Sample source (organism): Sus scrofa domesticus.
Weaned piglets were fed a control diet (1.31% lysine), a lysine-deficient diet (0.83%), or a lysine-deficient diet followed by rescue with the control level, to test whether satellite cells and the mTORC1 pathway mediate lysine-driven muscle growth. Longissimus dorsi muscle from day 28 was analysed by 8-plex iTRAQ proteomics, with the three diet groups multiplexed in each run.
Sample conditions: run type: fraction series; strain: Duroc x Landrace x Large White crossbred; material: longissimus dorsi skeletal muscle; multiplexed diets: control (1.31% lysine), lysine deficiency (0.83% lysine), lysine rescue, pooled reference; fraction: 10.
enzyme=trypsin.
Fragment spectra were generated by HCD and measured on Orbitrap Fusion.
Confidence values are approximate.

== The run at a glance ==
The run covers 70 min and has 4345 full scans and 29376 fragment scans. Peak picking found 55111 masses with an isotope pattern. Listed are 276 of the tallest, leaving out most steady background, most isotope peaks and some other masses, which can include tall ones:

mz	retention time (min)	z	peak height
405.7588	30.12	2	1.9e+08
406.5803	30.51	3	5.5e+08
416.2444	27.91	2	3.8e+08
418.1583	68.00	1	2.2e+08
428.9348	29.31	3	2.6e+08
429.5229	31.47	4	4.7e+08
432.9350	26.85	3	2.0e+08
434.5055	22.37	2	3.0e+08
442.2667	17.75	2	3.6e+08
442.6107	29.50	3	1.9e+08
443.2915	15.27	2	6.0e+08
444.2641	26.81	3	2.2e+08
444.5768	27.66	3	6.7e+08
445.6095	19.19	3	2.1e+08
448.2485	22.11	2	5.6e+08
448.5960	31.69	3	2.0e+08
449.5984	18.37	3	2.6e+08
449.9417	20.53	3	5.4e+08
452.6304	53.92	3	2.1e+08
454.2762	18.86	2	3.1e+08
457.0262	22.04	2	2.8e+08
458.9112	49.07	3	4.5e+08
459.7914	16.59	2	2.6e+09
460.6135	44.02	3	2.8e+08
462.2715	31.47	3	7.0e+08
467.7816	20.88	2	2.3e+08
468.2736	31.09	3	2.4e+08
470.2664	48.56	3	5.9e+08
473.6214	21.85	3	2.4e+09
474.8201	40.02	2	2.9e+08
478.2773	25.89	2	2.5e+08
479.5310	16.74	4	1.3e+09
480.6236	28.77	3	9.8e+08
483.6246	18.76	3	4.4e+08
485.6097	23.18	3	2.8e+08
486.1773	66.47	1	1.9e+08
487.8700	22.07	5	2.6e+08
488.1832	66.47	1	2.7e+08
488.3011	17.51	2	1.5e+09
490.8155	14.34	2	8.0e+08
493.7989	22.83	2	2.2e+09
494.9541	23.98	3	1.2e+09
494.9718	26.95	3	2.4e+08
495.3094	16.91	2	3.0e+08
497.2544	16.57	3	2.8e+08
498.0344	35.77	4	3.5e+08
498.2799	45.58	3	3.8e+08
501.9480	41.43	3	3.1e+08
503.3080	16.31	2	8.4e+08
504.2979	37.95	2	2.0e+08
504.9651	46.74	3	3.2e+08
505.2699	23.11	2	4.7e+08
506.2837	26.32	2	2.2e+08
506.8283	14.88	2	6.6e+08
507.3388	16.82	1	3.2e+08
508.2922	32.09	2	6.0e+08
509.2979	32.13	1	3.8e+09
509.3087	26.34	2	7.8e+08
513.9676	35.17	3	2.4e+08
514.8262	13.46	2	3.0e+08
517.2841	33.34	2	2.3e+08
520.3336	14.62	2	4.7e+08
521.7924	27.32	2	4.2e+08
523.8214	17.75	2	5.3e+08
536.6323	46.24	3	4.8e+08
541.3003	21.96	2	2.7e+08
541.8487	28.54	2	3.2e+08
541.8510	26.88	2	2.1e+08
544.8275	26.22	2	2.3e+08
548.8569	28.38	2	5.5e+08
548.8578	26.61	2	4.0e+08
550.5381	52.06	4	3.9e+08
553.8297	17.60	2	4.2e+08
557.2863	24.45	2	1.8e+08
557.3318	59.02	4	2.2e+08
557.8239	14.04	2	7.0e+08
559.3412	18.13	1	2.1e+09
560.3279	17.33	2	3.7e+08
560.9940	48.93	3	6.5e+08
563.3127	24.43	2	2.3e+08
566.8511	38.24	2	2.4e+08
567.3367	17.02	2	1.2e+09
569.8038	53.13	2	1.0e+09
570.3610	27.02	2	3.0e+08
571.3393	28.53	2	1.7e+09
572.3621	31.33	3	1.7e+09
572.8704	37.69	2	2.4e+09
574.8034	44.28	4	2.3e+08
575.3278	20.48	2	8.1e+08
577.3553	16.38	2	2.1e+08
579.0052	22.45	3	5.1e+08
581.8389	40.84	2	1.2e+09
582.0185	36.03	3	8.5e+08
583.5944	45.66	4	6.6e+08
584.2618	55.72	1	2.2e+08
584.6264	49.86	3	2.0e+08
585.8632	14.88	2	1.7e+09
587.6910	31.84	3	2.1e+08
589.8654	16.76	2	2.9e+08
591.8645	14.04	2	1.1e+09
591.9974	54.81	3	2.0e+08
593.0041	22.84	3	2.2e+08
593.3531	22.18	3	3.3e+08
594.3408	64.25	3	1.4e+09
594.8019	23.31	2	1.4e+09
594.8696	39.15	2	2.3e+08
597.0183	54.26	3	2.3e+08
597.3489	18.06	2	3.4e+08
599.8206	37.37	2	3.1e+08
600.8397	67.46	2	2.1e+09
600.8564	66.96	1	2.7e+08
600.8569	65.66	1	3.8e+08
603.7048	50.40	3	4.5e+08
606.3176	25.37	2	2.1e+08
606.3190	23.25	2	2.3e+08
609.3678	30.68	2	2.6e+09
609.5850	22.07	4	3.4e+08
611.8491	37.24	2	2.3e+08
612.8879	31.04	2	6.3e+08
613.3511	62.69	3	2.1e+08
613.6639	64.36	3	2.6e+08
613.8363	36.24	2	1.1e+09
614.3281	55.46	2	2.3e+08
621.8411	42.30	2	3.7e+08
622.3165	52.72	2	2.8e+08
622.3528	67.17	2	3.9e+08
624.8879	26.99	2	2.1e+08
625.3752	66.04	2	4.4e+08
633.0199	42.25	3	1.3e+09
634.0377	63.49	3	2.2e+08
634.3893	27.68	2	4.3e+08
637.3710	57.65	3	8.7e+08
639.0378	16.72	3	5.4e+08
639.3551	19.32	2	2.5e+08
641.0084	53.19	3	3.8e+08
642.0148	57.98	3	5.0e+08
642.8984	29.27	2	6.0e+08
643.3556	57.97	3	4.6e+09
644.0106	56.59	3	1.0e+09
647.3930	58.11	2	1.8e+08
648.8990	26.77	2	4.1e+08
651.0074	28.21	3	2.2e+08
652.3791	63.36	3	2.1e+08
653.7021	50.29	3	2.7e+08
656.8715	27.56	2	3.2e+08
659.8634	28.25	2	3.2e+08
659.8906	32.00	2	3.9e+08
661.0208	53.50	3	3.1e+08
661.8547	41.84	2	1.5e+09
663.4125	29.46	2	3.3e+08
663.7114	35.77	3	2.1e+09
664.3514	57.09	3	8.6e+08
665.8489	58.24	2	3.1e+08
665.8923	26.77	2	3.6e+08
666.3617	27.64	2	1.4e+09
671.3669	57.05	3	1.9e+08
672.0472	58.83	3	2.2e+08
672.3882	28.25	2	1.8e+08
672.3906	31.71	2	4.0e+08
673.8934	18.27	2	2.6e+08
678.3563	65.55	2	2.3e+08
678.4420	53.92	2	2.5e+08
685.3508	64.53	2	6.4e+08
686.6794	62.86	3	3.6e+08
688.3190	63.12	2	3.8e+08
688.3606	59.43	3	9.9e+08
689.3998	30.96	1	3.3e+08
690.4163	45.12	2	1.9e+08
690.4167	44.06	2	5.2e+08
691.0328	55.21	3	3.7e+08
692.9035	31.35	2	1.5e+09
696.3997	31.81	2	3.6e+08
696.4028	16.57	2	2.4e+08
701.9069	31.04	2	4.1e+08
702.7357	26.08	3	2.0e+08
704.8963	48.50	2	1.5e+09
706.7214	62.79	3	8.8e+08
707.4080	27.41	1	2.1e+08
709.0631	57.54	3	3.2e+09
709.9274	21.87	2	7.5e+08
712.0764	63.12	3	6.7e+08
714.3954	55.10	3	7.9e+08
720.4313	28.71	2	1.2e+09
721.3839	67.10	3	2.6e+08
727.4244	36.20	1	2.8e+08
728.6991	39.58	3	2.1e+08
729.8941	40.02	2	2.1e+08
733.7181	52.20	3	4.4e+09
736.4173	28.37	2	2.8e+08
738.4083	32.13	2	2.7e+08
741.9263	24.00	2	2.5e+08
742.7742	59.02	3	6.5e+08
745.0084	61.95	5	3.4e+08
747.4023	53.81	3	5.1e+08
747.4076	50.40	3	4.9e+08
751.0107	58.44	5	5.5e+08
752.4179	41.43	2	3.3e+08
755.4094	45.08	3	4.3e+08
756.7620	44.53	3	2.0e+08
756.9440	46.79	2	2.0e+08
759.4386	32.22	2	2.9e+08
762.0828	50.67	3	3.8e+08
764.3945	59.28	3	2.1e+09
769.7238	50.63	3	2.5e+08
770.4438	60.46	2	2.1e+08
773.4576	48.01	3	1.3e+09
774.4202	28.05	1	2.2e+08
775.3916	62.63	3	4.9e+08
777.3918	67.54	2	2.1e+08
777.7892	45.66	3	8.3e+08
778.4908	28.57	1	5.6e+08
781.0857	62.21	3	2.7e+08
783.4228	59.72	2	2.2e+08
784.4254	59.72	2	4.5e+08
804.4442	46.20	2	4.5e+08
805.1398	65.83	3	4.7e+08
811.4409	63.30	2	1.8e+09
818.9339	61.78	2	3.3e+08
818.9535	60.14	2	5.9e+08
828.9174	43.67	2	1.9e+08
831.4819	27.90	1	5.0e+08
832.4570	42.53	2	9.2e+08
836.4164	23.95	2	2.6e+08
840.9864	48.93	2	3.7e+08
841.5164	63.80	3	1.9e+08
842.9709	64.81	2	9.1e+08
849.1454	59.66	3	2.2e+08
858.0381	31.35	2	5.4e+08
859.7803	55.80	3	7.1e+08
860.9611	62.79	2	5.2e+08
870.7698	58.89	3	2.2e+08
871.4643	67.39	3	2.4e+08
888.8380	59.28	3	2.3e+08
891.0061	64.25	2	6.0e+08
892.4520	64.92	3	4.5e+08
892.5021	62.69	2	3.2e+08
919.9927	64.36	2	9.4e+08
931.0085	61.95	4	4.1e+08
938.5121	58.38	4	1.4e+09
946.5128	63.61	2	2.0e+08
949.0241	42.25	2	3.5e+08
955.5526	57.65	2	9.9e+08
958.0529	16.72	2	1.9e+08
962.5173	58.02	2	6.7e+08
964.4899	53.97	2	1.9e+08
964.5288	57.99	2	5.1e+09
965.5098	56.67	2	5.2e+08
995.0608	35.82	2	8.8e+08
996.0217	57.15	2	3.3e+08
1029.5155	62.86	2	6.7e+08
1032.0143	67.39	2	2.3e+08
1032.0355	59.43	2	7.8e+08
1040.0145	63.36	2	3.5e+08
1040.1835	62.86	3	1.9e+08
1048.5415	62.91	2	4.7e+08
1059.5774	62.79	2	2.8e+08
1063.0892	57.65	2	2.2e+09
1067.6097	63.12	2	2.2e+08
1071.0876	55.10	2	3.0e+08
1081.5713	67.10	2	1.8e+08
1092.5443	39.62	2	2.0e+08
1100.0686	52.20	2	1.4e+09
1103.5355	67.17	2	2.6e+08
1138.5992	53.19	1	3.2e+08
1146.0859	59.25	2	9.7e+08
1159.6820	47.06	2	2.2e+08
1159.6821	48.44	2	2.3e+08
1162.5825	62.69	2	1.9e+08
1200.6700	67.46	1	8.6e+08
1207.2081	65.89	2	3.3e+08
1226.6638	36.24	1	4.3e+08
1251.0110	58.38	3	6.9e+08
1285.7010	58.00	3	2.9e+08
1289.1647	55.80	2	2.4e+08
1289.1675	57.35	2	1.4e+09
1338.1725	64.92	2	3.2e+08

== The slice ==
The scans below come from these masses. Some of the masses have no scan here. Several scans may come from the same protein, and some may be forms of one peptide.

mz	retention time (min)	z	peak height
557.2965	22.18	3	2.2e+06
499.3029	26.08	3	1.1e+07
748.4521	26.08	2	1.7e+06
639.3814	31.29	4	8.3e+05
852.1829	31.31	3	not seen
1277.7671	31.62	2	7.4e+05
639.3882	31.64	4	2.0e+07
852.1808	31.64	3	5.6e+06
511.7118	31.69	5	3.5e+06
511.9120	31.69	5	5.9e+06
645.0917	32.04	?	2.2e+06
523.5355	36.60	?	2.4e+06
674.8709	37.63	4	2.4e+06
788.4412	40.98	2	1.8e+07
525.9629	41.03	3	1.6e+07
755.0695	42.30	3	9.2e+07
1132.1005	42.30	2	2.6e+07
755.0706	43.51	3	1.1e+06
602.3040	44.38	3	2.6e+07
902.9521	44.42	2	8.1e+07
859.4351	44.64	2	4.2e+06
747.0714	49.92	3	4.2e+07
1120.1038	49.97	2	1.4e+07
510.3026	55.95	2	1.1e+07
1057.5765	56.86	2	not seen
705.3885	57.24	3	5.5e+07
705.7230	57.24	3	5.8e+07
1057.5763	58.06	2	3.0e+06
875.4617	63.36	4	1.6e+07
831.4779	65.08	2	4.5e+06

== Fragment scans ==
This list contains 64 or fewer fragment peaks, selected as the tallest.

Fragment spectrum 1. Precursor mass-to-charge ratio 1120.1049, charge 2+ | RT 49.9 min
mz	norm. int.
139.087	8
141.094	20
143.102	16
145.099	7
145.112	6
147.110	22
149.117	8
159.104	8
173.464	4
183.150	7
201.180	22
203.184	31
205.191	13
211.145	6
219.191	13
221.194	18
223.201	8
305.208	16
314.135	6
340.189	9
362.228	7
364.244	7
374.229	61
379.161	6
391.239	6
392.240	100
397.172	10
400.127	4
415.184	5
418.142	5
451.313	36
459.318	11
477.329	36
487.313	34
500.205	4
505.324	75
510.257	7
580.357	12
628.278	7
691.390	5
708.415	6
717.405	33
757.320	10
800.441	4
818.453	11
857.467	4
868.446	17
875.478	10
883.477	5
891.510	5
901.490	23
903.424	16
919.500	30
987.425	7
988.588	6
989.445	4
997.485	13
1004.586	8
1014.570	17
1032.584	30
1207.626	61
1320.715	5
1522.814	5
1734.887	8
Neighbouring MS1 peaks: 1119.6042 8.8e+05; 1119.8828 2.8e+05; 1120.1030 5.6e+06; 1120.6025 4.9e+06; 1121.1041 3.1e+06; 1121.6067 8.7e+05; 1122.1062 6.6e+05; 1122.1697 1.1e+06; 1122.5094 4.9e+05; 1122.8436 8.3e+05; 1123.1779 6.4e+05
Putative peptide: [iTRAQ8plex]-SLPDTTIPIEC[Carbamidomethyl]QEK[iTRAQ8plex] (firm)
Source protein: Titin (A0A480SN35)
Ion assignments: 183.150 internal LP-CO, 211.145 internal LP, 314.135 internal PDT, 364.244 a1, 392.240 b1, 415.184 internal PDTT, 451.313 y1, 477.329 a2, 487.313 b2-H2O, 505.324 b2, 580.357 y2, 628.278 internal PIEC[Carbamidomethyl]Q, 691.390 y3-NH3, 708.415 y3, 717.405 b4, 757.320 internal PIEC[Carbamidomethyl]QE, 800.441 b5-H2O, 818.453 b5, 868.446 y4, 891.510 a6, 901.490 b6-H2O, 919.500 b6, 997.485 y5, 1004.586 a7, 1014.570 b7-H2O, 1032.584 b7, 1207.626 y7, 1320.715 y8, 1522.814 y10, 1734.887 y12

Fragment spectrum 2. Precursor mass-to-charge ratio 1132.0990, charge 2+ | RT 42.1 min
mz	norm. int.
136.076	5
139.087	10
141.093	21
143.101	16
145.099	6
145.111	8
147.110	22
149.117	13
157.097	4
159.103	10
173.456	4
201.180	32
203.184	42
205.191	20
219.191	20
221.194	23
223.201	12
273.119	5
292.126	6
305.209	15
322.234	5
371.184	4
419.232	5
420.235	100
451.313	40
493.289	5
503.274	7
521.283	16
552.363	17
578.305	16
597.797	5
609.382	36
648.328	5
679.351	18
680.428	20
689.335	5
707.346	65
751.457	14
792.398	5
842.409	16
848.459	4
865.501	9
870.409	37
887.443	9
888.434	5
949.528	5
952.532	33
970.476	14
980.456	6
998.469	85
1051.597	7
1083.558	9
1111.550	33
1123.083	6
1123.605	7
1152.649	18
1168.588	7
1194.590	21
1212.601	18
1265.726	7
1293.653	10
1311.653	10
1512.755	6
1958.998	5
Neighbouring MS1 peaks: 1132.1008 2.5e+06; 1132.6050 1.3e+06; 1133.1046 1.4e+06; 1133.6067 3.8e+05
Putative peptide: [iTRAQ8plex]-DTGEYQITVSNAAGTK[iTRAQ8plex] (firm)
Source protein: Titin (A0A480SN35)
Ion assignments: 136.076 Imm-Y, 273.119 internal SNA, 292.126 internal YQ, 305.209 intact tag, 420.235 b1, 451.313 y1, 493.289 a2, 503.274 b2-H2O, 521.283 b2, 552.363 y2, 578.305 b3, 609.382 y3, 679.351 a4, 680.428 y4, 689.335 b4-H2O, 707.346 b4, 751.457 y5, 842.409 a5, 865.501 y6, 870.409 b5, 952.532 y7, 970.476 a6, 980.456 b6-H2O, 998.469 b6, 1051.597 y8, 1083.558 a7, 1111.550 b7, 1123.083 prec-H2O++, 1152.649 y9, 1194.590 b8-H2O, 1212.601 b8, 1265.726 y10, 1293.653 b9-H2O, 1311.653 b9, 1512.755 b11

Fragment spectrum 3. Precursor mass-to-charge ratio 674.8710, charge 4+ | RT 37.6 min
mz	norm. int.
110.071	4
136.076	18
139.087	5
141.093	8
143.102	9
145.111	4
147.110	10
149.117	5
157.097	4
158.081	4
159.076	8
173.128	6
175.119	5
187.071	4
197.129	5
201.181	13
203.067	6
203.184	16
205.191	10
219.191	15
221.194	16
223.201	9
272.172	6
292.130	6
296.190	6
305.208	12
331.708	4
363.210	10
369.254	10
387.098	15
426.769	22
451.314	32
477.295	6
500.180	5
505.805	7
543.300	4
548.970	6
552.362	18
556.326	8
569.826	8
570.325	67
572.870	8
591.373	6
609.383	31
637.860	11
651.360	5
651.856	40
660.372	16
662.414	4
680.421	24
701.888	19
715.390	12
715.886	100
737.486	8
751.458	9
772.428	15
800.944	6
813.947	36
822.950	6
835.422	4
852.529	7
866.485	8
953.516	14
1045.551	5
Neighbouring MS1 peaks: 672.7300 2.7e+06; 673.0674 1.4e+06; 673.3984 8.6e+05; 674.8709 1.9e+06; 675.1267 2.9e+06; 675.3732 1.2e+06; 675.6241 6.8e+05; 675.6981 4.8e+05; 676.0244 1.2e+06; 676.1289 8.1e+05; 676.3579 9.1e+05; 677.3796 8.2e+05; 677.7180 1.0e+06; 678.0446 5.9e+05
Relative to scan 2, the neutral mass is about 433.27 Da heavier. Shared peaks include that scan's y1, y2, y3, y4 and y5.
Putative peptide: [iTRAQ8plex]-K[iTRAQ8plex]DTGEYQITVSN[Deamidated]AAGTK[iTRAQ8plex] (firm)
Source protein: Titin (A0A480SN35)
Ion assignments: 136.076 Imm-Y, 159.076 internal TG, 187.071 internal GE, 203.067 internal SN[Deamidated], 296.190 y3-H2O++, 305.208 intact tag, 331.708 y4-H2O++, 369.254 b1++, 426.769 b2++, 451.314 y1, 477.295 b3++, 505.805 b4++, 552.362 y2, 570.325 b5++, 591.373 y3-H2O, 609.383 y3, 651.856 b6++, 662.414 y4-H2O, 680.421 y4, 715.886 b7++, 751.458 y5, 772.428 b8++, 813.947 b9-H2O++, 822.950 b9++, 835.422 y13-NH3++, 852.529 b2, 866.485 y6, 953.516 y7

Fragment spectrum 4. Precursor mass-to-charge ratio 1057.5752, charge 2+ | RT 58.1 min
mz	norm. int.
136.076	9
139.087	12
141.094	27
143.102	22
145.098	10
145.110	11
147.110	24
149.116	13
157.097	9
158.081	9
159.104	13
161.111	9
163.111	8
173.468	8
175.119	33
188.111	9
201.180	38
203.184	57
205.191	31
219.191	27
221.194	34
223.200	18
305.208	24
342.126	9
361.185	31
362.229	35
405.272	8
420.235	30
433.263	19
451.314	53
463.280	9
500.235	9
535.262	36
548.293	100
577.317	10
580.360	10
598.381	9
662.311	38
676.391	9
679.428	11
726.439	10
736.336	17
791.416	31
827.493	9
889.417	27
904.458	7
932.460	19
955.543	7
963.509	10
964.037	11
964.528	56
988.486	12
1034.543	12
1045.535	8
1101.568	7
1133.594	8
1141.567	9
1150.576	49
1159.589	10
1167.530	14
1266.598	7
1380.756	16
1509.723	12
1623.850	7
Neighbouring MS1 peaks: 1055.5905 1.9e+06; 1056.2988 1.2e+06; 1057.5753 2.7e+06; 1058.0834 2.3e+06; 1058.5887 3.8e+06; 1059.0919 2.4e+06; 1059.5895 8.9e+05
Putative peptide: [iTRAQ8plex]-DDGGSPVINYIVEK[iTRAQ8plex] (firm)
Source protein: Titin (A0A480SN35)
Ion assignments: 136.076 Imm-Y, 305.208 intact tag, 420.235 b1, 451.314 y1, 535.262 b2, 580.360 y2, 679.428 y3, 736.336 b5, 904.458 a7, 932.460 b7, 1045.535 b8, 1141.567 b9-H2O, 1159.589 b9

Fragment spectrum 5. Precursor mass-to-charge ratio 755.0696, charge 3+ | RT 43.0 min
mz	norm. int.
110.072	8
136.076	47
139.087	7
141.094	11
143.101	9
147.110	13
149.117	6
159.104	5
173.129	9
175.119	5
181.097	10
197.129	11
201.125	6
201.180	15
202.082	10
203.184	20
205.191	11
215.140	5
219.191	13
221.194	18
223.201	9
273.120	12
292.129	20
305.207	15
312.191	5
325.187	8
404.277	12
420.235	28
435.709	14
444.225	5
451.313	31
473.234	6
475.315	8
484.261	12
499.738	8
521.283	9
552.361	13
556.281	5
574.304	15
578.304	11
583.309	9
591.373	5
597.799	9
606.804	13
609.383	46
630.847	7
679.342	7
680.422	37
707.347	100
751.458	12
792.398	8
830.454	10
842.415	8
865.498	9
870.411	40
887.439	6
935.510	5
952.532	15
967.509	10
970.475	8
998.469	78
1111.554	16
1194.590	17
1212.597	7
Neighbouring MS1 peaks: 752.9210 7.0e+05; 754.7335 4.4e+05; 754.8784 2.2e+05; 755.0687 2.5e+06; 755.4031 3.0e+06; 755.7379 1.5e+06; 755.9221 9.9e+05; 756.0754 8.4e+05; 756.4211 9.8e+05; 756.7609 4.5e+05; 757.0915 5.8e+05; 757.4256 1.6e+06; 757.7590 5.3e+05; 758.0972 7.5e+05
Same neutral mass as scan 2, in a different charge state. The peaks in common include scan 2's b8, y1, y2, y3, y4, y5, y6 and y7.
Putative peptide: [iTRAQ8plex]-DTGEYQITVSNAAGTK[iTRAQ8plex] (firm)
Source protein: Titin (A0A480SN35)
Ion assignments: 136.076 Imm-Y, 197.129 internal IT-H2O, 202.082 internal SN, 215.140 internal IT, 273.120 internal SNA, 292.129 internal YQ, 420.235 b1, 451.313 y1, 521.283 b2, 552.361 y2, 578.304 b3, 591.373 y3-H2O, 609.383 y3, 680.422 y4, 707.347 b4, 751.458 y5, 842.415 a5, 865.498 y6, 870.411 b5, 935.510 y7-NH3, 952.532 y7, 970.475 a6, 998.469 b6, 1111.554 b7, 1194.590 b8-H2O, 1212.597 b8

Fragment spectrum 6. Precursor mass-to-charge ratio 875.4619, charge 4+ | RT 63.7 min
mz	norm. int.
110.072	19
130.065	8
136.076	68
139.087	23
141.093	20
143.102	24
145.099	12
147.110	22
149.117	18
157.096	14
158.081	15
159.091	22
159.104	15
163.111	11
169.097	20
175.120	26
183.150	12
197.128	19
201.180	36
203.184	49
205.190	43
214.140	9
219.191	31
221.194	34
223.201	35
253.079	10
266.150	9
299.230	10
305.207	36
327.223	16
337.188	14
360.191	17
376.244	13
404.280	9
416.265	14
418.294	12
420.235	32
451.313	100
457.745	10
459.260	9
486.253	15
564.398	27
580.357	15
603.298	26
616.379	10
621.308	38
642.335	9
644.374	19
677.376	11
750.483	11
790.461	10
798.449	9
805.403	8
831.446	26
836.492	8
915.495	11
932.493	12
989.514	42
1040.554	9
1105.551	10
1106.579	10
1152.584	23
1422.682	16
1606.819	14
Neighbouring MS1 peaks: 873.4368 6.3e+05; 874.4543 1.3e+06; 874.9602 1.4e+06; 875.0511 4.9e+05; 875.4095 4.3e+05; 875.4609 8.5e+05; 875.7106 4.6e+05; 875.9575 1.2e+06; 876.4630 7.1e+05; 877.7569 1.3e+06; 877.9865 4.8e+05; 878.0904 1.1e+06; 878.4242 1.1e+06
Putative peptide: [iTRAQ8plex]-DGGSPITGYLVEYK[iTRAQ8plex]EEGTEDWIK[iTRAQ8plex] (good)
Source protein: Titin (A0A480SN35)
Ion assignments: 136.076 Imm-Y, 159.091 Imm-W, 420.235 b1, 451.313 y1, 564.398 y2, 603.298 b4-H2O, 621.308 b4, 750.483 y3, 831.446 b6, 932.493 b7, 989.514 b8, 1152.584 b9

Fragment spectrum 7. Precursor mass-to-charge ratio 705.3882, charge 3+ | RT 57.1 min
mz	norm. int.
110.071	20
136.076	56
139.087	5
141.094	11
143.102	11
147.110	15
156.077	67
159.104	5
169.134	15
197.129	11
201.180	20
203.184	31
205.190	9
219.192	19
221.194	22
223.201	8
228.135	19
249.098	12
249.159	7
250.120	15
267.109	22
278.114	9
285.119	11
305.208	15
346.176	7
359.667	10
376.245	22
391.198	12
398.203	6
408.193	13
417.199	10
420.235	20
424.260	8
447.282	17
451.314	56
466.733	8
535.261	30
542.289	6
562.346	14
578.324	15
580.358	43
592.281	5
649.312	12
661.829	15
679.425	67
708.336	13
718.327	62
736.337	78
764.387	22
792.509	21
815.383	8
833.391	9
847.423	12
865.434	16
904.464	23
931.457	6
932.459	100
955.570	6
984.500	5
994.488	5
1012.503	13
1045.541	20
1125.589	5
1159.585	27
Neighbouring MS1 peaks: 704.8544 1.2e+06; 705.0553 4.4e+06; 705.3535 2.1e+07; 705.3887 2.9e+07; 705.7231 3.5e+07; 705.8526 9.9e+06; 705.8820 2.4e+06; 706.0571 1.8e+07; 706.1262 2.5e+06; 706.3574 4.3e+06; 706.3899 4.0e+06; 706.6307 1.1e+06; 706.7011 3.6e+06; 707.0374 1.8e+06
The same neutral mass as scan 4, at another charge. Shared peaks include that scan's b2, b5, b7, b8, b9, y1, y2 and y3.
Putative peptide: [iTRAQ8plex]-DDGGSPVINYIVEK[iTRAQ8plex] (firm)
Source protein: Titin (A0A480SN35)
Ion assignments: 136.076 Imm-Y, 169.134 internal PV-CO, 197.129 internal PV, 228.135 internal IN, 278.114 internal NY, 391.198 internal INY, 420.235 b1, 451.314 y1, 535.261 b2, 562.346 y2-H2O, 580.358 y2, 592.281 b3, 649.312 b4, 679.425 y3, 718.327 b5-H2O, 736.337 b5, 792.509 y4, 815.383 b6-H2O, 833.391 b6, 904.464 a7, 932.459 b7, 955.570 y5, 1045.541 b8, 1159.585 b9

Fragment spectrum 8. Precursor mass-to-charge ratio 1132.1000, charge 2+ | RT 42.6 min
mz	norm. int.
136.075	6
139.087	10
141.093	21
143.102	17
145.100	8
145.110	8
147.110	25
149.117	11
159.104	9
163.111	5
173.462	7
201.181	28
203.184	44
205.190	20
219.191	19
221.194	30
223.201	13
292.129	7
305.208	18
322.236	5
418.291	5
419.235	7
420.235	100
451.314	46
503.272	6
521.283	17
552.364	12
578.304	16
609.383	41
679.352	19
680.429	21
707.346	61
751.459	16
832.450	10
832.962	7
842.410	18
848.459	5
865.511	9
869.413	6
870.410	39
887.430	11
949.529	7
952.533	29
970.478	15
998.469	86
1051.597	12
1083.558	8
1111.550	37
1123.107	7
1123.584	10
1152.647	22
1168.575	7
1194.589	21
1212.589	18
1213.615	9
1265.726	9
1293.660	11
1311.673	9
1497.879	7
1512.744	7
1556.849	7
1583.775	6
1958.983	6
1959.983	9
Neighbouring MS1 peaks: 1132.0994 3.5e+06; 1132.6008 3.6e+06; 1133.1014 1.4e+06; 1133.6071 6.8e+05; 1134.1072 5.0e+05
The same neutral mass as scan 5, at another charge and at about the same time. The peaks in common include that scan's b8, y1, y2, y3, y4, y5, y6 and y7.
Putative peptide: [iTRAQ8plex]-DTGEYQITVSNAAGTK[iTRAQ8plex] (firm)
Source protein: Titin (A0A480SN35)
Ion assignments: 136.075 Imm-Y, 292.129 internal YQ, 305.208 intact tag, 420.235 b1, 451.314 y1, 503.272 b2-H2O, 521.283 b2, 552.364 y2, 578.304 b3, 609.383 y3, 679.352 a4, 680.429 y4, 707.346 b4, 751.459 y5, 842.410 a5, 848.459 y6-NH3, 865.511 y6, 870.410 b5, 952.533 y7, 970.478 a6, 998.469 b6, 1051.597 y8, 1083.558 a7, 1111.550 b7, 1123.107 prec-H2O++, 1123.584 prec-NH3++, 1152.647 y9, 1194.589 b8-H2O, 1212.589 b8, 1265.726 y10, 1293.660 b9-H2O, 1311.673 b9, 1512.744 b11, 1556.849 y12, 1583.775 b12

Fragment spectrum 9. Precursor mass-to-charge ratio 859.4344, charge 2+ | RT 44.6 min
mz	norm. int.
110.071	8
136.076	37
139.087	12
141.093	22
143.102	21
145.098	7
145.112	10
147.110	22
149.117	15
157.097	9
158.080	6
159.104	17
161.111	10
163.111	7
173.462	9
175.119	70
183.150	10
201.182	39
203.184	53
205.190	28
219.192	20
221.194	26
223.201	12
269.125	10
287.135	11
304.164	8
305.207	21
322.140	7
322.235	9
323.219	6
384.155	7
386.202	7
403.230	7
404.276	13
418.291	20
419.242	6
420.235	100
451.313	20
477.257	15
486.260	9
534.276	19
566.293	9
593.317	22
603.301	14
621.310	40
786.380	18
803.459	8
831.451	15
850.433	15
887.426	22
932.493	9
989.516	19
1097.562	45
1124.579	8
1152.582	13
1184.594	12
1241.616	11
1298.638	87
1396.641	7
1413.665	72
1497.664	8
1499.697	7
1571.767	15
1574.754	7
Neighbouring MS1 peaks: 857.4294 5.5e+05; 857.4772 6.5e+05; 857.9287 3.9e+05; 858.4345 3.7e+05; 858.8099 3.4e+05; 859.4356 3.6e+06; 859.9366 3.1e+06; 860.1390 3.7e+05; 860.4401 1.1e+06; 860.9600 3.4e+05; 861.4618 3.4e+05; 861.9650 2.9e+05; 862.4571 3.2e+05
Putative peptide: [iTRAQ8plex]-DGGSPITGYYVER (firm)
Source protein: Titin (A0A480SN35)
Ion assignments: 136.076 Imm-Y, 175.119 y1, 287.135 y2-NH3, 304.164 y2, 322.140 internal TGY, 384.155 internal GYY, 386.202 y3-NH3, 403.230 y3, 420.235 b1, 477.257 b2, 534.276 b3, 566.293 y4, 593.317 a4, 603.301 b4-H2O, 621.310 b4, 786.380 y6, 803.459 a6, 831.451 b6, 850.433 prec-H2O++, 887.426 y7, 932.493 b7, 989.516 b8, 1097.562 y9, 1152.582 b9, 1184.594 y10, 1241.616 y11, 1298.638 y12

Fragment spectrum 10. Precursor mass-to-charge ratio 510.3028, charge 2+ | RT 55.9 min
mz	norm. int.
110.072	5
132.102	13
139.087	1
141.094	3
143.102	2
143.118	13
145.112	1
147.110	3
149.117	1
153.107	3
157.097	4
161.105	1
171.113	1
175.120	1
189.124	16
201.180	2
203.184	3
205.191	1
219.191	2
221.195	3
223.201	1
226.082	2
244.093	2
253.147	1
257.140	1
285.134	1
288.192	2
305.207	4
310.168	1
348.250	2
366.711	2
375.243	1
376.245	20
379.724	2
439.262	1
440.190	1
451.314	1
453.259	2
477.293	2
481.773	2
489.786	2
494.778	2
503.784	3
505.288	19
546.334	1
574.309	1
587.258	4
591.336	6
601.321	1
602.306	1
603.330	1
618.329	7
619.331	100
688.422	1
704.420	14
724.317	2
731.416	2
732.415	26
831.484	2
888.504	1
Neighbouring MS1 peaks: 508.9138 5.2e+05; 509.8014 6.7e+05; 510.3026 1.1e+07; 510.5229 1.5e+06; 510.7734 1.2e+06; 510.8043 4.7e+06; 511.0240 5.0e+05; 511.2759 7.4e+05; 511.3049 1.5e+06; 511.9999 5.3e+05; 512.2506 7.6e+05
Putative peptide: [iTRAQ8plex]-AENIVGL (tentative); [iTRAQ8plex]-AENIVGI (tentative)
These differ only by I and L, which have the same mass.
Source protein: Titin (A0A480SN35)
Ion assignments (top candidate): 132.102 y1, 157.097 internal VG, 171.113 y2-H2O, 189.124 y2, 226.082 internal EN-H2O, 244.093 internal EN, 288.192 y3, 348.250 a1, 376.245 b1, 477.293 a2, 505.288 b2, 591.336 a3, 601.321 b3-H2O, 602.306 b3-NH3, 619.331 b3, 704.420 a4, 732.415 b4, 831.484 b5, 888.504 b6

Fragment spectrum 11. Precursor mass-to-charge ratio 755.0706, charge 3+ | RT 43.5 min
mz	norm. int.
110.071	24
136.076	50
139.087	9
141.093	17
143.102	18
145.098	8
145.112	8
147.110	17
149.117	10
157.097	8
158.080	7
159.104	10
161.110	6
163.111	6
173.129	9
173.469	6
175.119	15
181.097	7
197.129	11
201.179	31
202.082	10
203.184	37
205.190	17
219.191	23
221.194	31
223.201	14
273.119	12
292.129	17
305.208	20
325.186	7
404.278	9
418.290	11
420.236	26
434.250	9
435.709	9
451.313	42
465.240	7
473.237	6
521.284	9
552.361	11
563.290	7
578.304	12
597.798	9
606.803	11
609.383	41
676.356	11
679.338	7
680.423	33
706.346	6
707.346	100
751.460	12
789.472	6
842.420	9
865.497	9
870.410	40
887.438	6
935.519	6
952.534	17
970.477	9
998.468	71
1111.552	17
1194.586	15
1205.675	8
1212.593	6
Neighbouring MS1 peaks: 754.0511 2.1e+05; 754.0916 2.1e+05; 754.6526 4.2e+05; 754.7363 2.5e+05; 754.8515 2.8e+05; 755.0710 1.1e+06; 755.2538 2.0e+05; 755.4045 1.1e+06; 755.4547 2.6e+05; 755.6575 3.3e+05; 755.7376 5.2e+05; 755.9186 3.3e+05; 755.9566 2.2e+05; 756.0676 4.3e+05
The same precursor as scan 5 and at about the same time. Shared peaks include scan 5's b8, y1, y2, y3, y4, y5, y6 and y7.
Putative peptide: [iTRAQ8plex]-DTGEYQITVSNAAGTK[iTRAQ8plex] (firm)
Source protein: Titin (A0A480SN35)
Ion assignments: 136.076 Imm-Y, 202.082 internal SN, 273.119 internal SNA, 292.129 internal YQ, 305.208 intact tag, 420.236 b1, 451.313 y1, 521.284 b2, 552.361 y2, 578.304 b3, 609.383 y3, 680.423 y4, 707.346 b4, 751.460 y5, 842.420 a5, 865.497 y6, 870.410 b5, 952.534 y7, 970.477 a6, 998.468 b6, 1111.552 b7, 1194.586 b8-H2O, 1212.593 b8

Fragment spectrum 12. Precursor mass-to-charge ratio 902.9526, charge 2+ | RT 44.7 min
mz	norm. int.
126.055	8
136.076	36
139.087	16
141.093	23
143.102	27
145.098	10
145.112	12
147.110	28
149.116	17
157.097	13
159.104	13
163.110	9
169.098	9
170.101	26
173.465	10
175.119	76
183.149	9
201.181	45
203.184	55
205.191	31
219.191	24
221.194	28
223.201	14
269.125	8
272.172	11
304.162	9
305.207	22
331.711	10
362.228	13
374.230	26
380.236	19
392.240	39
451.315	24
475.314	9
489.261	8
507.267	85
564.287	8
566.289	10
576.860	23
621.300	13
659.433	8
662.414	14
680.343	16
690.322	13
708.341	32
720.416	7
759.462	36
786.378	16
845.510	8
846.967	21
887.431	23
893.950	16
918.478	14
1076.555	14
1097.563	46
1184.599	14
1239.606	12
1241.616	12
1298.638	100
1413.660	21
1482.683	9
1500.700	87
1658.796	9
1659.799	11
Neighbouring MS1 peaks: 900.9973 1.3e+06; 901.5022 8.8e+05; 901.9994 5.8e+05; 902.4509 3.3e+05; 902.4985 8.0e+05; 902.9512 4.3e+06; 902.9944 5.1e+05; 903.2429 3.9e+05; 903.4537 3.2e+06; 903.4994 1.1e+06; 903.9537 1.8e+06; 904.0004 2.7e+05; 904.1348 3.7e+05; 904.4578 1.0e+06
Relative to scan 9, the neutral mass is about 87.04 Da heavier. Recurring here: that scan's y2, y4, y6, y7, y9, y10, y11 and y12. Moved by the same mass: scan 9's b1 to 507.267 (b2 here), b2 to 564.287 (b3 here), b4 to 708.341 (b5 here), b6 to 918.478 (b7 here), b8 to 1076.555 (b9 here).
Putative peptide: [iTRAQ8plex]-SDGGSPITGYYVER (firm)
Source protein: Titin (A0A480SN35)
Ion assignments: 136.076 Imm-Y, 175.119 y1, 304.162 y2, 392.240 b1, 489.261 b2-H2O, 507.267 b2, 564.287 b3, 566.289 y4, 621.300 y11++, 708.341 b5, 786.378 y6, 887.431 y7, 893.950 prec-H2O++, 918.478 b7, 1076.555 b9, 1097.563 y9, 1184.599 y10, 1239.606 b10, 1241.616 y11, 1298.638 y12, 1413.660 y13

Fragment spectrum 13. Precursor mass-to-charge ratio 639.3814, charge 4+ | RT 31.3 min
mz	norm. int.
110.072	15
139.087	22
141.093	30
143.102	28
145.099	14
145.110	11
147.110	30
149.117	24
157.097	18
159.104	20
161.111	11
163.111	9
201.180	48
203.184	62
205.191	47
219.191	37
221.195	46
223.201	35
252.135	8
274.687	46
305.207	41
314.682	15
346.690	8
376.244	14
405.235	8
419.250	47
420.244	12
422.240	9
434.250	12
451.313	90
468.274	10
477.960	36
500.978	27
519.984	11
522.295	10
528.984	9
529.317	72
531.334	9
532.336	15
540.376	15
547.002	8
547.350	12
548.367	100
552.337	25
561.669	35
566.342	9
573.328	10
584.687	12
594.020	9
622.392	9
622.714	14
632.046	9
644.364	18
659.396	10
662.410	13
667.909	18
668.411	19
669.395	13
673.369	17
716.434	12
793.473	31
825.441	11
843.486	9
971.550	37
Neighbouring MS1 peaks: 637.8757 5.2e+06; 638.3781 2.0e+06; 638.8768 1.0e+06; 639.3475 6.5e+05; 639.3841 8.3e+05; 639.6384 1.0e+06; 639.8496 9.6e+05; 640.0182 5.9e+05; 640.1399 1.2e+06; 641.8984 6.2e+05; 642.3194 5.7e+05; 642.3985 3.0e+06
Putative peptide: [iTRAQ8plex]-AC[Carbamidomethyl]RPIK[iTRAQ8plex]PPGPPINPK[iTRAQ8plex] (good)
Source protein: Titin (A0A480SN35)
Ion assignments: 252.135 internal PPG, 274.687 y2++, 346.690 b3++, 376.244 b1, 422.240 internal PPIN, 451.313 y1, 477.960 b7+++, 529.317 b9+++, 548.367 y2, 561.669 b10+++, 594.020 b11+++, 659.396 b6-NH3++, 662.410 y3, 667.909 b6++, 668.411 b6++ 13C, 716.434 b7++, 793.473 b9++

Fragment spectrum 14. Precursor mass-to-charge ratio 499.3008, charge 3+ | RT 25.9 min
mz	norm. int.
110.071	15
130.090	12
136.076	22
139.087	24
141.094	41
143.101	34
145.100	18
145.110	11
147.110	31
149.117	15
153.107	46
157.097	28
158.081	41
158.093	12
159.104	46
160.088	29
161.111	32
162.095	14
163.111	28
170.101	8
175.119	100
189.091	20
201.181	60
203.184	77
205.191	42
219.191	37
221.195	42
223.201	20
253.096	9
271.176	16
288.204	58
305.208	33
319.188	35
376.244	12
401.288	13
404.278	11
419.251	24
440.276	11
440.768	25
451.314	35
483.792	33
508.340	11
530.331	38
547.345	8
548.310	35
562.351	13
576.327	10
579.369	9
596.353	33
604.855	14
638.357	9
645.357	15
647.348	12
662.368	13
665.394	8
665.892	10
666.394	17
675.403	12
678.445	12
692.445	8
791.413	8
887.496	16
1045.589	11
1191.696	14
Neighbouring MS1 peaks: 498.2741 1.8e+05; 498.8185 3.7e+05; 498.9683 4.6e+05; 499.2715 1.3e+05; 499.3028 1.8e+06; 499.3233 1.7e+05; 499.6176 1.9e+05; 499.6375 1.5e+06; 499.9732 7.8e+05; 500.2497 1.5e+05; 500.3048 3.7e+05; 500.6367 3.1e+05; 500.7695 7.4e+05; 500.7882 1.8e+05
Putative peptide: [iTRAQ8plex]-NK[iTRAQ8plex]DELIR (firm)
Source protein: Titin (A0A480SN35)
Ion assignments: 158.093 y1-NH3, 175.119 y1, 271.176 y2-NH3, 288.204 y2, 401.288 y3, 419.251 b1, 483.792 b3++, 530.331 y4, 548.310 b4++, 596.353 b5-NH3++, 604.855 b5++, 645.357 y5, 1191.696 b5-NH3

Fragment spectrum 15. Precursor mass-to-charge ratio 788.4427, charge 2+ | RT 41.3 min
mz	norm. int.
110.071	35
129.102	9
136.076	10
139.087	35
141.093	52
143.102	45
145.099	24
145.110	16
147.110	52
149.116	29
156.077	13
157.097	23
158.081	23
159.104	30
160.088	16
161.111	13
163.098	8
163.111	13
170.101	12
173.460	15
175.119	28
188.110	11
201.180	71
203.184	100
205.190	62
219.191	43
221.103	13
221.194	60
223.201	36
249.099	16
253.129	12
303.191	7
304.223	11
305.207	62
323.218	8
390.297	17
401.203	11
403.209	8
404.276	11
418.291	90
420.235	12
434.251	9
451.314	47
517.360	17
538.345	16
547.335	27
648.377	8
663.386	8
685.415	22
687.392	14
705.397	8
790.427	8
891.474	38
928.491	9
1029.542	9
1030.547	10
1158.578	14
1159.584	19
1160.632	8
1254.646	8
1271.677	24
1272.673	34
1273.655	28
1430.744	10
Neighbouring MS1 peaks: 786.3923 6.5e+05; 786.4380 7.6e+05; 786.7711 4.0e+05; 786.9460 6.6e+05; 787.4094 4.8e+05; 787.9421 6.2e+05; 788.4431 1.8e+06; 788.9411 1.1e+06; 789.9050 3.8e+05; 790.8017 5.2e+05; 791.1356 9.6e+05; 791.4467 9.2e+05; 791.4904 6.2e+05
Putative peptide: [iTRAQ8plex]-IETGADFSK[iTRAQ8plex] (firm)
Source protein: Titin (A0A480SN35)
Ion assignments: 305.207 intact tag, 390.297 a1, 418.291 b1, 451.314 y1, 538.345 y2, 547.335 b2, 648.377 b3, 685.415 y3, 687.392 b4-H2O, 705.397 b4, 891.474 b6, 928.491 y6, 1029.542 y7, 1030.547 y7 13C, 1158.578 y8, 1159.584 y8 13C

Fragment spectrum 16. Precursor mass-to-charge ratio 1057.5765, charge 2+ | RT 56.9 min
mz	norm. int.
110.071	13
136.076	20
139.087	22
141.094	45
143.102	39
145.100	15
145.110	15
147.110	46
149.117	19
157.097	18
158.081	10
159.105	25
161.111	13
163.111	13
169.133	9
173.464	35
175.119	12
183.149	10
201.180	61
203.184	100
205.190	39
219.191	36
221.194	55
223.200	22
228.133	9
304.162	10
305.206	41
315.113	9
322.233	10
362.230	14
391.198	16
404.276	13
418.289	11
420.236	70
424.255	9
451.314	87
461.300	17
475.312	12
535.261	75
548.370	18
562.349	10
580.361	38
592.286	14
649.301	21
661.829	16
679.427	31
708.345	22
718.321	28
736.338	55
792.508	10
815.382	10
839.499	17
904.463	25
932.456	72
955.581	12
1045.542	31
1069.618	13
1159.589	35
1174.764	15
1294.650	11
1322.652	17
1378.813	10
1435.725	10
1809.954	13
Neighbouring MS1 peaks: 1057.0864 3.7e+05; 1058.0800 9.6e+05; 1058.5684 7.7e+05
The same precursor as scan 4. Recurring here: that scan's b2, b5, b7, b8, b9, y1, y2 and y3.
Putative peptide: [iTRAQ8plex]-DDGGSPVINYIVEK[iTRAQ8plex] (firm)
Source protein: Titin (A0A480SN35)
Ion assignments: 136.076 Imm-Y, 228.133 internal IN, 391.198 internal INY, 420.236 b1, 424.255 internal PVIN, 451.314 y1, 535.261 b2, 562.349 y2-H2O, 580.361 y2, 592.286 b3, 649.301 b4, 679.427 y3, 708.345 a5, 718.321 b5-H2O, 736.338 b5, 792.508 y4, 815.382 b6-H2O, 904.463 a7, 932.456 b7, 955.581 y5, 1045.542 b8, 1069.618 y6, 1159.589 b9, 1294.650 a10, 1322.652 b10, 1378.813 y9, 1435.725 b11

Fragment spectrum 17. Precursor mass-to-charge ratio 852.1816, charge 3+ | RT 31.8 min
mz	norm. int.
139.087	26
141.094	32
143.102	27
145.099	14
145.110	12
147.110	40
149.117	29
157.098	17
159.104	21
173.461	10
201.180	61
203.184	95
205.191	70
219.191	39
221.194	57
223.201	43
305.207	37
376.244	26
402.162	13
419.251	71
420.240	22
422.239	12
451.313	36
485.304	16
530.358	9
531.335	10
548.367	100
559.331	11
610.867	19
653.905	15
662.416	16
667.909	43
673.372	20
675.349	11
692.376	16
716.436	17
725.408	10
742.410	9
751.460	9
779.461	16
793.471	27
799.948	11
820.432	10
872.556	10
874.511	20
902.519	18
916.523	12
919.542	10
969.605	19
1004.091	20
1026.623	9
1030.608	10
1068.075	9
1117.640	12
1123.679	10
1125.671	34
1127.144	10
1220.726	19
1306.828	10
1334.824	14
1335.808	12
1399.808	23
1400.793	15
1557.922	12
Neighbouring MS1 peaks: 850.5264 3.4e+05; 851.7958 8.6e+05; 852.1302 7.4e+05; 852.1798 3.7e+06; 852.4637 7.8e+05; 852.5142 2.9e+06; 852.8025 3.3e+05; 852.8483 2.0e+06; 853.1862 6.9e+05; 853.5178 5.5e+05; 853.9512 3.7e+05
The same neutral mass as scan 13, in a different charge state and at about the same time. Shared peaks include that scan's b1, b6++, b7++, b9++, y1, y2 and y3.
Putative peptide: [iTRAQ8plex]-AC[Carbamidomethyl]RPIK[iTRAQ8plex]PPGPPINPK[iTRAQ8plex] (firm)
Source protein: Titin (A0A480SN35)
Ion assignments: 376.244 b1, 422.239 internal PPIN, 451.313 y1, 485.304 y6++, 530.358 y2-H2O, 531.335 y2-NH3, 548.367 y2, 610.867 y9++, 662.416 y3, 667.909 b6++, 675.349 b3-NH3, 692.376 b3, 716.436 b7++, 793.471 b9++, 872.556 y5, 902.519 b5, 969.605 y6, 1004.091 b13++, 1026.623 y7, 1123.679 y8, 1220.726 y9, 1306.828 a6, 1334.824 b6

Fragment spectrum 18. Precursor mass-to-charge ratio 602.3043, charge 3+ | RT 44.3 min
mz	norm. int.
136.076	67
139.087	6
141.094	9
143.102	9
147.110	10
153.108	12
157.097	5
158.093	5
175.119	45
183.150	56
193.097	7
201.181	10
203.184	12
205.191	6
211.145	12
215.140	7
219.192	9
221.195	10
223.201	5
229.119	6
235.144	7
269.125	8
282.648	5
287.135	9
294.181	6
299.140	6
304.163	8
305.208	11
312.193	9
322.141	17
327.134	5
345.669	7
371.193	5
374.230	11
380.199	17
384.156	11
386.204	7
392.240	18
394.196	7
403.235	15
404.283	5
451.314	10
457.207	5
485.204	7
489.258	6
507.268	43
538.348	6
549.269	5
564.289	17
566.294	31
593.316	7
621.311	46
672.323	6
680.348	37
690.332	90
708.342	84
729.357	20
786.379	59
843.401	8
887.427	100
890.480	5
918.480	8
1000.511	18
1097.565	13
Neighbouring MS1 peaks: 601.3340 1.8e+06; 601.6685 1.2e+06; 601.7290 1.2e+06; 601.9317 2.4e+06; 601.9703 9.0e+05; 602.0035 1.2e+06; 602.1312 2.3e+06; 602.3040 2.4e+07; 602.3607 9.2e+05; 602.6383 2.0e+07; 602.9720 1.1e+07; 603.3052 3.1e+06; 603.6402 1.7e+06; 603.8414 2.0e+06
Same neutral mass as scan 12, at another charge and at about the same time. Shared peaks include scan 12's b5, b7, y1, y2, y4, y6, y7 and y9.
Putative peptide: [iTRAQ8plex]-SDGGSPITGYYVER (firm)
Source protein: Titin (A0A480SN35)
Ion assignments: 136.076 Imm-Y, 158.093 y1-NH3, 175.119 y1, 183.150 internal PI-CO, 211.145 internal PI, 215.140 internal IT, 229.119 internal VE, 287.135 y2-NH3, 294.181 internal PIT-H2O, 299.140 internal YY-CO, 304.163 y2, 312.193 internal PIT, 322.141 internal TGY, 327.134 internal YY, 384.156 internal GYY, 386.204 y3-NH3, 392.240 b1, 403.235 y3, 485.204 internal TGYY, 489.258 b2-H2O, 507.268 b2, 549.269 y4-NH3, 564.289 b3, 566.294 y4, 593.316 a4, 621.311 b4, 680.348 a5, 690.332 b5-H2O, 708.342 b5, 729.357 y5, 786.379 y6, 887.427 y7, 918.480 b7, 1000.511 y8, 1097.565 y9

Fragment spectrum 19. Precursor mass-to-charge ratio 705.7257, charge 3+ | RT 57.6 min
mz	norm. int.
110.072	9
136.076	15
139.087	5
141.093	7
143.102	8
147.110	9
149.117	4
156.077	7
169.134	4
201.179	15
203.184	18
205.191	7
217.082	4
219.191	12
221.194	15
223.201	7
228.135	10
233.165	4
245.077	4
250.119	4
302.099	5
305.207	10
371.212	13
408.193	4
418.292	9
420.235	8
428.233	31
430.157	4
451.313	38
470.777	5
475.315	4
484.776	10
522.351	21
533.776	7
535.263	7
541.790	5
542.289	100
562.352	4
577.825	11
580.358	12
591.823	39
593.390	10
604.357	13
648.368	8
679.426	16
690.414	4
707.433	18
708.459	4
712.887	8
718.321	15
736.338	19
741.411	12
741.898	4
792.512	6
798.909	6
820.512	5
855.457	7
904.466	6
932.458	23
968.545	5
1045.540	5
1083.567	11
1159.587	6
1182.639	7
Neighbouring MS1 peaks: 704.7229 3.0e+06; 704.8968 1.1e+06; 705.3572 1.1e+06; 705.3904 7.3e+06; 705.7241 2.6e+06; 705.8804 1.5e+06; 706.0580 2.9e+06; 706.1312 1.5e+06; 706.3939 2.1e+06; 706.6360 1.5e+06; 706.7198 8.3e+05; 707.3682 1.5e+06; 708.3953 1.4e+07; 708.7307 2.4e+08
Putative peptide: [iTRAQ8plex]-DDGGSPVINYIVEK[iTRAQ8plex] isolated at M+1 (firm)
Source protein: Titin (A0A480SN35)
Ion assignments: 136.076 Imm-Y, 420.235 b1, 451.313 y1, 535.263 b2, 562.352 y2-H2O, 580.358 y2, 679.426 y3, 718.321 b5-H2O, 736.338 b5, 792.512 y4, 904.466 a7, 932.458 b7, 1045.540 b8, 1159.587 b9

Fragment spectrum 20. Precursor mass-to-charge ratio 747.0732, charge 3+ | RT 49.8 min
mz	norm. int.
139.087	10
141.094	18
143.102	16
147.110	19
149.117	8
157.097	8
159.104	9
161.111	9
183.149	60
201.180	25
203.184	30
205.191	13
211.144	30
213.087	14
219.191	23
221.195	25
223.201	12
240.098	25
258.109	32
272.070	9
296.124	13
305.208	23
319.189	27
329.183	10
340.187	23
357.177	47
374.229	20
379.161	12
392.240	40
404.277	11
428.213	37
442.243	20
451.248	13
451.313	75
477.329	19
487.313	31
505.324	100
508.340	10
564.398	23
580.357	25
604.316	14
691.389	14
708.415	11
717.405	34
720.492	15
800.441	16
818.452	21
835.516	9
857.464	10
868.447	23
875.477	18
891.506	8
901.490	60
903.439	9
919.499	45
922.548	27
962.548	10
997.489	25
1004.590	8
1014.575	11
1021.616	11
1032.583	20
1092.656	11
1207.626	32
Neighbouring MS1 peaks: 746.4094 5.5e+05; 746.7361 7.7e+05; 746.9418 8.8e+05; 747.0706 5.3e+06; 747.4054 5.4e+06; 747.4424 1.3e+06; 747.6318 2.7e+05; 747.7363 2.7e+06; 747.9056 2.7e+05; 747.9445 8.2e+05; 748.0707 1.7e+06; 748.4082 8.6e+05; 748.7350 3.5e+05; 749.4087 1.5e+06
The same neutral mass as scan 1, at another charge and at about the same time. The peaks in common include scan 1's b6, b7, y1, y2, y3, y4, y5 and y7.
Putative peptide: [iTRAQ8plex]-SLPDTTIPIEC[Carbamidomethyl]QEK[iTRAQ8plex] (firm)
Source protein: Titin (A0A480SN35)
Ion assignments: 183.149 internal LP-CO, 211.144 internal LP, 213.087 internal PD, 240.098 internal QE-H2O, 258.109 internal QE, 340.187 internal PIE, 392.240 b1, 451.313 y1, 477.329 a2, 487.313 b2-H2O, 505.324 b2, 580.357 y2, 604.316 y7++, 691.389 y3-NH3, 708.415 y3, 717.405 b4, 800.441 b5-H2O, 818.452 b5, 868.447 y4, 891.506 a6, 901.490 b6-H2O, 919.499 b6, 997.489 y5, 1004.590 a7, 1014.575 b7-H2O, 1032.583 b7, 1207.626 y7

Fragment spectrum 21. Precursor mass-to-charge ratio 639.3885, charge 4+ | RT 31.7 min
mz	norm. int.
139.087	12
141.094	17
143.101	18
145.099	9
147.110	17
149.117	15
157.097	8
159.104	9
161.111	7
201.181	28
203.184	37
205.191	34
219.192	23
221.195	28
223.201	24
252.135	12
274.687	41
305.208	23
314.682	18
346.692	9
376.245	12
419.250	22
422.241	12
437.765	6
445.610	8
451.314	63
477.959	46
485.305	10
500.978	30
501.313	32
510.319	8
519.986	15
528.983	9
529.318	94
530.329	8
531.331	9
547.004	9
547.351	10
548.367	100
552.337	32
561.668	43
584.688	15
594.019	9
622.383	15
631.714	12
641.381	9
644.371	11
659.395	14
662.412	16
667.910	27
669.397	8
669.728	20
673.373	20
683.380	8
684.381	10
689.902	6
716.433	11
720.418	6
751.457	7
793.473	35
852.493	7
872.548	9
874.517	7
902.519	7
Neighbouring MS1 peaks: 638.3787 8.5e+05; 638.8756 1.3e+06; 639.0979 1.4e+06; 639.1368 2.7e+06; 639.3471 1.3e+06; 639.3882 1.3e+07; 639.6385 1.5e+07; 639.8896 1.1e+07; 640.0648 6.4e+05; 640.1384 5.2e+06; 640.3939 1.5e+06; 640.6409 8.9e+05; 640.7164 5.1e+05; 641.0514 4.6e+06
Same neutral mass as scan 17, in a different charge state and at about the same time. Shared peaks include that scan's b6++, b7++, b9++, y1, y2, y3, y5 and y6++.
Putative peptide: [iTRAQ8plex]-AC[Carbamidomethyl]RPIK[iTRAQ8plex]PPGPPINPK[iTRAQ8plex] (firm)
Source protein: Titin (A0A480SN35)
Ion assignments: 252.135 internal PPG, 274.687 y2++, 346.692 b3++, 376.245 b1, 422.241 internal PPIN, 445.610 b6+++, 451.314 y1, 477.959 b7+++, 485.305 y6++, 529.318 b9+++, 548.367 y2, 561.668 b10+++, 594.019 b11+++, 631.714 b12+++, 659.395 b6-NH3++, 662.412 y3, 667.910 b6++, 669.728 b13+++, 716.433 b7++, 793.473 b9++, 872.548 y5, 874.517 a5, 902.519 b5

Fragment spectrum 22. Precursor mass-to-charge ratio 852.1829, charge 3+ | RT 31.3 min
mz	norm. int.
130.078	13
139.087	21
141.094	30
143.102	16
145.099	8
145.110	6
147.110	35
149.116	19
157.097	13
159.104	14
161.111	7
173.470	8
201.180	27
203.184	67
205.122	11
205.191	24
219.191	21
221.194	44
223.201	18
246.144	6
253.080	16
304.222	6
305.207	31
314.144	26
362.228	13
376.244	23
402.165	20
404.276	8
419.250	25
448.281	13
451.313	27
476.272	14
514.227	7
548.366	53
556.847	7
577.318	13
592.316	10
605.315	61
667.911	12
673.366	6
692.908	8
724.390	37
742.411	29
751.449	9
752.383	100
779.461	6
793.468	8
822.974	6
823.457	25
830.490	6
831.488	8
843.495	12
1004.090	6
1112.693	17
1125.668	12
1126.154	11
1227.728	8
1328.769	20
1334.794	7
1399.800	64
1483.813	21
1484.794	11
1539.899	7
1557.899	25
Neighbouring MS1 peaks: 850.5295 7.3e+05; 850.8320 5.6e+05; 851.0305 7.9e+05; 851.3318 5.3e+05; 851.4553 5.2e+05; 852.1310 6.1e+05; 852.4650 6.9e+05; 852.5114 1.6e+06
Same neutral mass as scan 21, at another charge and at about the same time. The peaks in common include that scan's b1, b6++, b9++, y1 and y2.
Putative peptide: [iTRAQ8plex]-AC[Carbamidomethyl]RPIK[iTRAQ8plex]PPGPPINPK[iTRAQ8plex] (good)
Source protein: Titin (A0A480SN35)
Ion assignments: 305.207 intact tag, 376.244 b1, 451.313 y1, 548.366 y2, 667.911 b6++, 793.468 b9++, 1004.090 b13++, 1334.794 b6

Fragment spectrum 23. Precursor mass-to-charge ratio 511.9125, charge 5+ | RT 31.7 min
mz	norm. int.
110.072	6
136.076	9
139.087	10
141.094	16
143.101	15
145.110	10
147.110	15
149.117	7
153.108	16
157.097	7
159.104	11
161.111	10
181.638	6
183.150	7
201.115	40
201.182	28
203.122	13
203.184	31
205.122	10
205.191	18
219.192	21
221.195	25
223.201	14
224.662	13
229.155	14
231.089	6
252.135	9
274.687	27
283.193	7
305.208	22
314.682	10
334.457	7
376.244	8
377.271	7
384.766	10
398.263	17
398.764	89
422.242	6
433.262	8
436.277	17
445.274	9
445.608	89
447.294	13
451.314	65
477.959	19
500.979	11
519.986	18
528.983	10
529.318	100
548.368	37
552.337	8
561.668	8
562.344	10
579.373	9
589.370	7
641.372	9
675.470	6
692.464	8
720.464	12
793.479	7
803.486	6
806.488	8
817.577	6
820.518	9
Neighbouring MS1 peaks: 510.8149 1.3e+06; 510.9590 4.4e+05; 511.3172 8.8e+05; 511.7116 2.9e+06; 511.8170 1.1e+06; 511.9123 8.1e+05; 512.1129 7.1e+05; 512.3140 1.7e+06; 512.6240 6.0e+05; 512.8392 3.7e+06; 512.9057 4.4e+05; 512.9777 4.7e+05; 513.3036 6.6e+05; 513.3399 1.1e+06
Putative peptide: [iTRAQ8plex]-AC[Carbamidomethyl]RPIK[iTRAQ8plex]PPGPPINPK[iTRAQ8plex] isolated at M+1 (good)
Source protein: Titin (A0A480SN35)
Ion assignments: 252.135 internal PPG, 274.687 y2++, 305.208 intact tag, 376.244 b1, 445.608 b6+++, 451.314 y1, 477.959 b7+++, 529.318 b9+++, 548.368 y2, 561.668 b10+++, 562.344 y8++, 589.370 y11+++, 793.479 b9++

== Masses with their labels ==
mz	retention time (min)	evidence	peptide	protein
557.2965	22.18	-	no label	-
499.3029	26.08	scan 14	[iTRAQ8plex]-NK[iTRAQ8plex]DELIR	Titin (A0A480SN35)
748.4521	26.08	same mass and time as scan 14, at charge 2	[iTRAQ8plex]-NK[iTRAQ8plex]DELIR	Titin (A0A480SN35)
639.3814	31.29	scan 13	[iTRAQ8plex]-AC[Carbamidomethyl]RPIK[iTRAQ8plex]PPGPPINPK[iTRAQ8plex]	Titin (A0A480SN35)
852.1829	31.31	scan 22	[iTRAQ8plex]-AC[Carbamidomethyl]RPIK[iTRAQ8plex]PPGPPINPK[iTRAQ8plex]	Titin (A0A480SN35)
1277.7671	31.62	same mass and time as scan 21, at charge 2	[iTRAQ8plex]-AC[Carbamidomethyl]RPIK[iTRAQ8plex]PPGPPINPK[iTRAQ8plex]	Titin (A0A480SN35)
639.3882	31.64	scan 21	[iTRAQ8plex]-AC[Carbamidomethyl]RPIK[iTRAQ8plex]PPGPPINPK[iTRAQ8plex]	Titin (A0A480SN35)
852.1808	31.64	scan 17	[iTRAQ8plex]-AC[Carbamidomethyl]RPIK[iTRAQ8plex]PPGPPINPK[iTRAQ8plex]	Titin (A0A480SN35)
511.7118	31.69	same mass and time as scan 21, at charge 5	[iTRAQ8plex]-AC[Carbamidomethyl]RPIK[iTRAQ8plex]PPGPPINPK[iTRAQ8plex]	Titin (A0A480SN35)
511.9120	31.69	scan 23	[iTRAQ8plex]-AC[Carbamidomethyl]RPIK[iTRAQ8plex]PPGPPINPK[iTRAQ8plex] isolated at M+1	Titin (A0A480SN35)
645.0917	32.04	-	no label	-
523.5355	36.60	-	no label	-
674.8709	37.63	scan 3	[iTRAQ8plex]-K[iTRAQ8plex]DTGEYQITVSN[Deamidated]AAGTK[iTRAQ8plex]	Titin (A0A480SN35)
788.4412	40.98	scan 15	[iTRAQ8plex]-IETGADFSK[iTRAQ8plex]	Titin (A0A480SN35)
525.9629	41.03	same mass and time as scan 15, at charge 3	[iTRAQ8plex]-IETGADFSK[iTRAQ8plex]	Titin (A0A480SN35)
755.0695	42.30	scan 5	[iTRAQ8plex]-DTGEYQITVSNAAGTK[iTRAQ8plex]	Titin (A0A480SN35)
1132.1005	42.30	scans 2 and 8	[iTRAQ8plex]-DTGEYQITVSNAAGTK[iTRAQ8plex]	Titin (A0A480SN35)
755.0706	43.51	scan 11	[iTRAQ8plex]-DTGEYQITVSNAAGTK[iTRAQ8plex]	Titin (A0A480SN35)
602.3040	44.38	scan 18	[iTRAQ8plex]-SDGGSPITGYYVER	Titin (A0A480SN35)
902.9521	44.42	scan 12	[iTRAQ8plex]-SDGGSPITGYYVER	Titin (A0A480SN35)
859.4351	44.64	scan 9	[iTRAQ8plex]-DGGSPITGYYVER	Titin (A0A480SN35)
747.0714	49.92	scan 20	[iTRAQ8plex]-SLPDTTIPIEC[Carbamidomethyl]QEK[iTRAQ8plex]	Titin (A0A480SN35)
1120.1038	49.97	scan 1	[iTRAQ8plex]-SLPDTTIPIEC[Carbamidomethyl]QEK[iTRAQ8plex]	Titin (A0A480SN35)
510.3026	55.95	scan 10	[iTRAQ8plex]-AENIVGL (I or L uncertain)	Titin (A0A480SN35)
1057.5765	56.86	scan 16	[iTRAQ8plex]-DDGGSPVINYIVEK[iTRAQ8plex]	Titin (A0A480SN35)
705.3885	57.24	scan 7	[iTRAQ8plex]-DDGGSPVINYIVEK[iTRAQ8plex]	Titin (A0A480SN35)
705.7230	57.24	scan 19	[iTRAQ8plex]-DDGGSPVINYIVEK[iTRAQ8plex] isolated at M+1	Titin (A0A480SN35)
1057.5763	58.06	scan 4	[iTRAQ8plex]-DDGGSPVINYIVEK[iTRAQ8plex]	Titin (A0A480SN35)
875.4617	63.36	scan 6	[iTRAQ8plex]-DGGSPITGYLVEYK[iTRAQ8plex]EEGTEDWIK[iTRAQ8plex]	Titin (A0A480SN35)
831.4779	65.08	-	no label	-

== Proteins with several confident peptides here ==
- Scans 1, 2, 3, 4, 5, 6, 7, 8, 9, 10, 11, 12, 13, 14, 15, 16, 17, 18, 19, 20, 21, 22 and 23: 11 peptides of Titin (A0A480SN35). These scans cover residues 12211-12233, 12259-12279, 12351-12367, 12405-12418, 12504-12517, 12572-12586, 12629-12635 and 13027-13035 of its 28113 residues.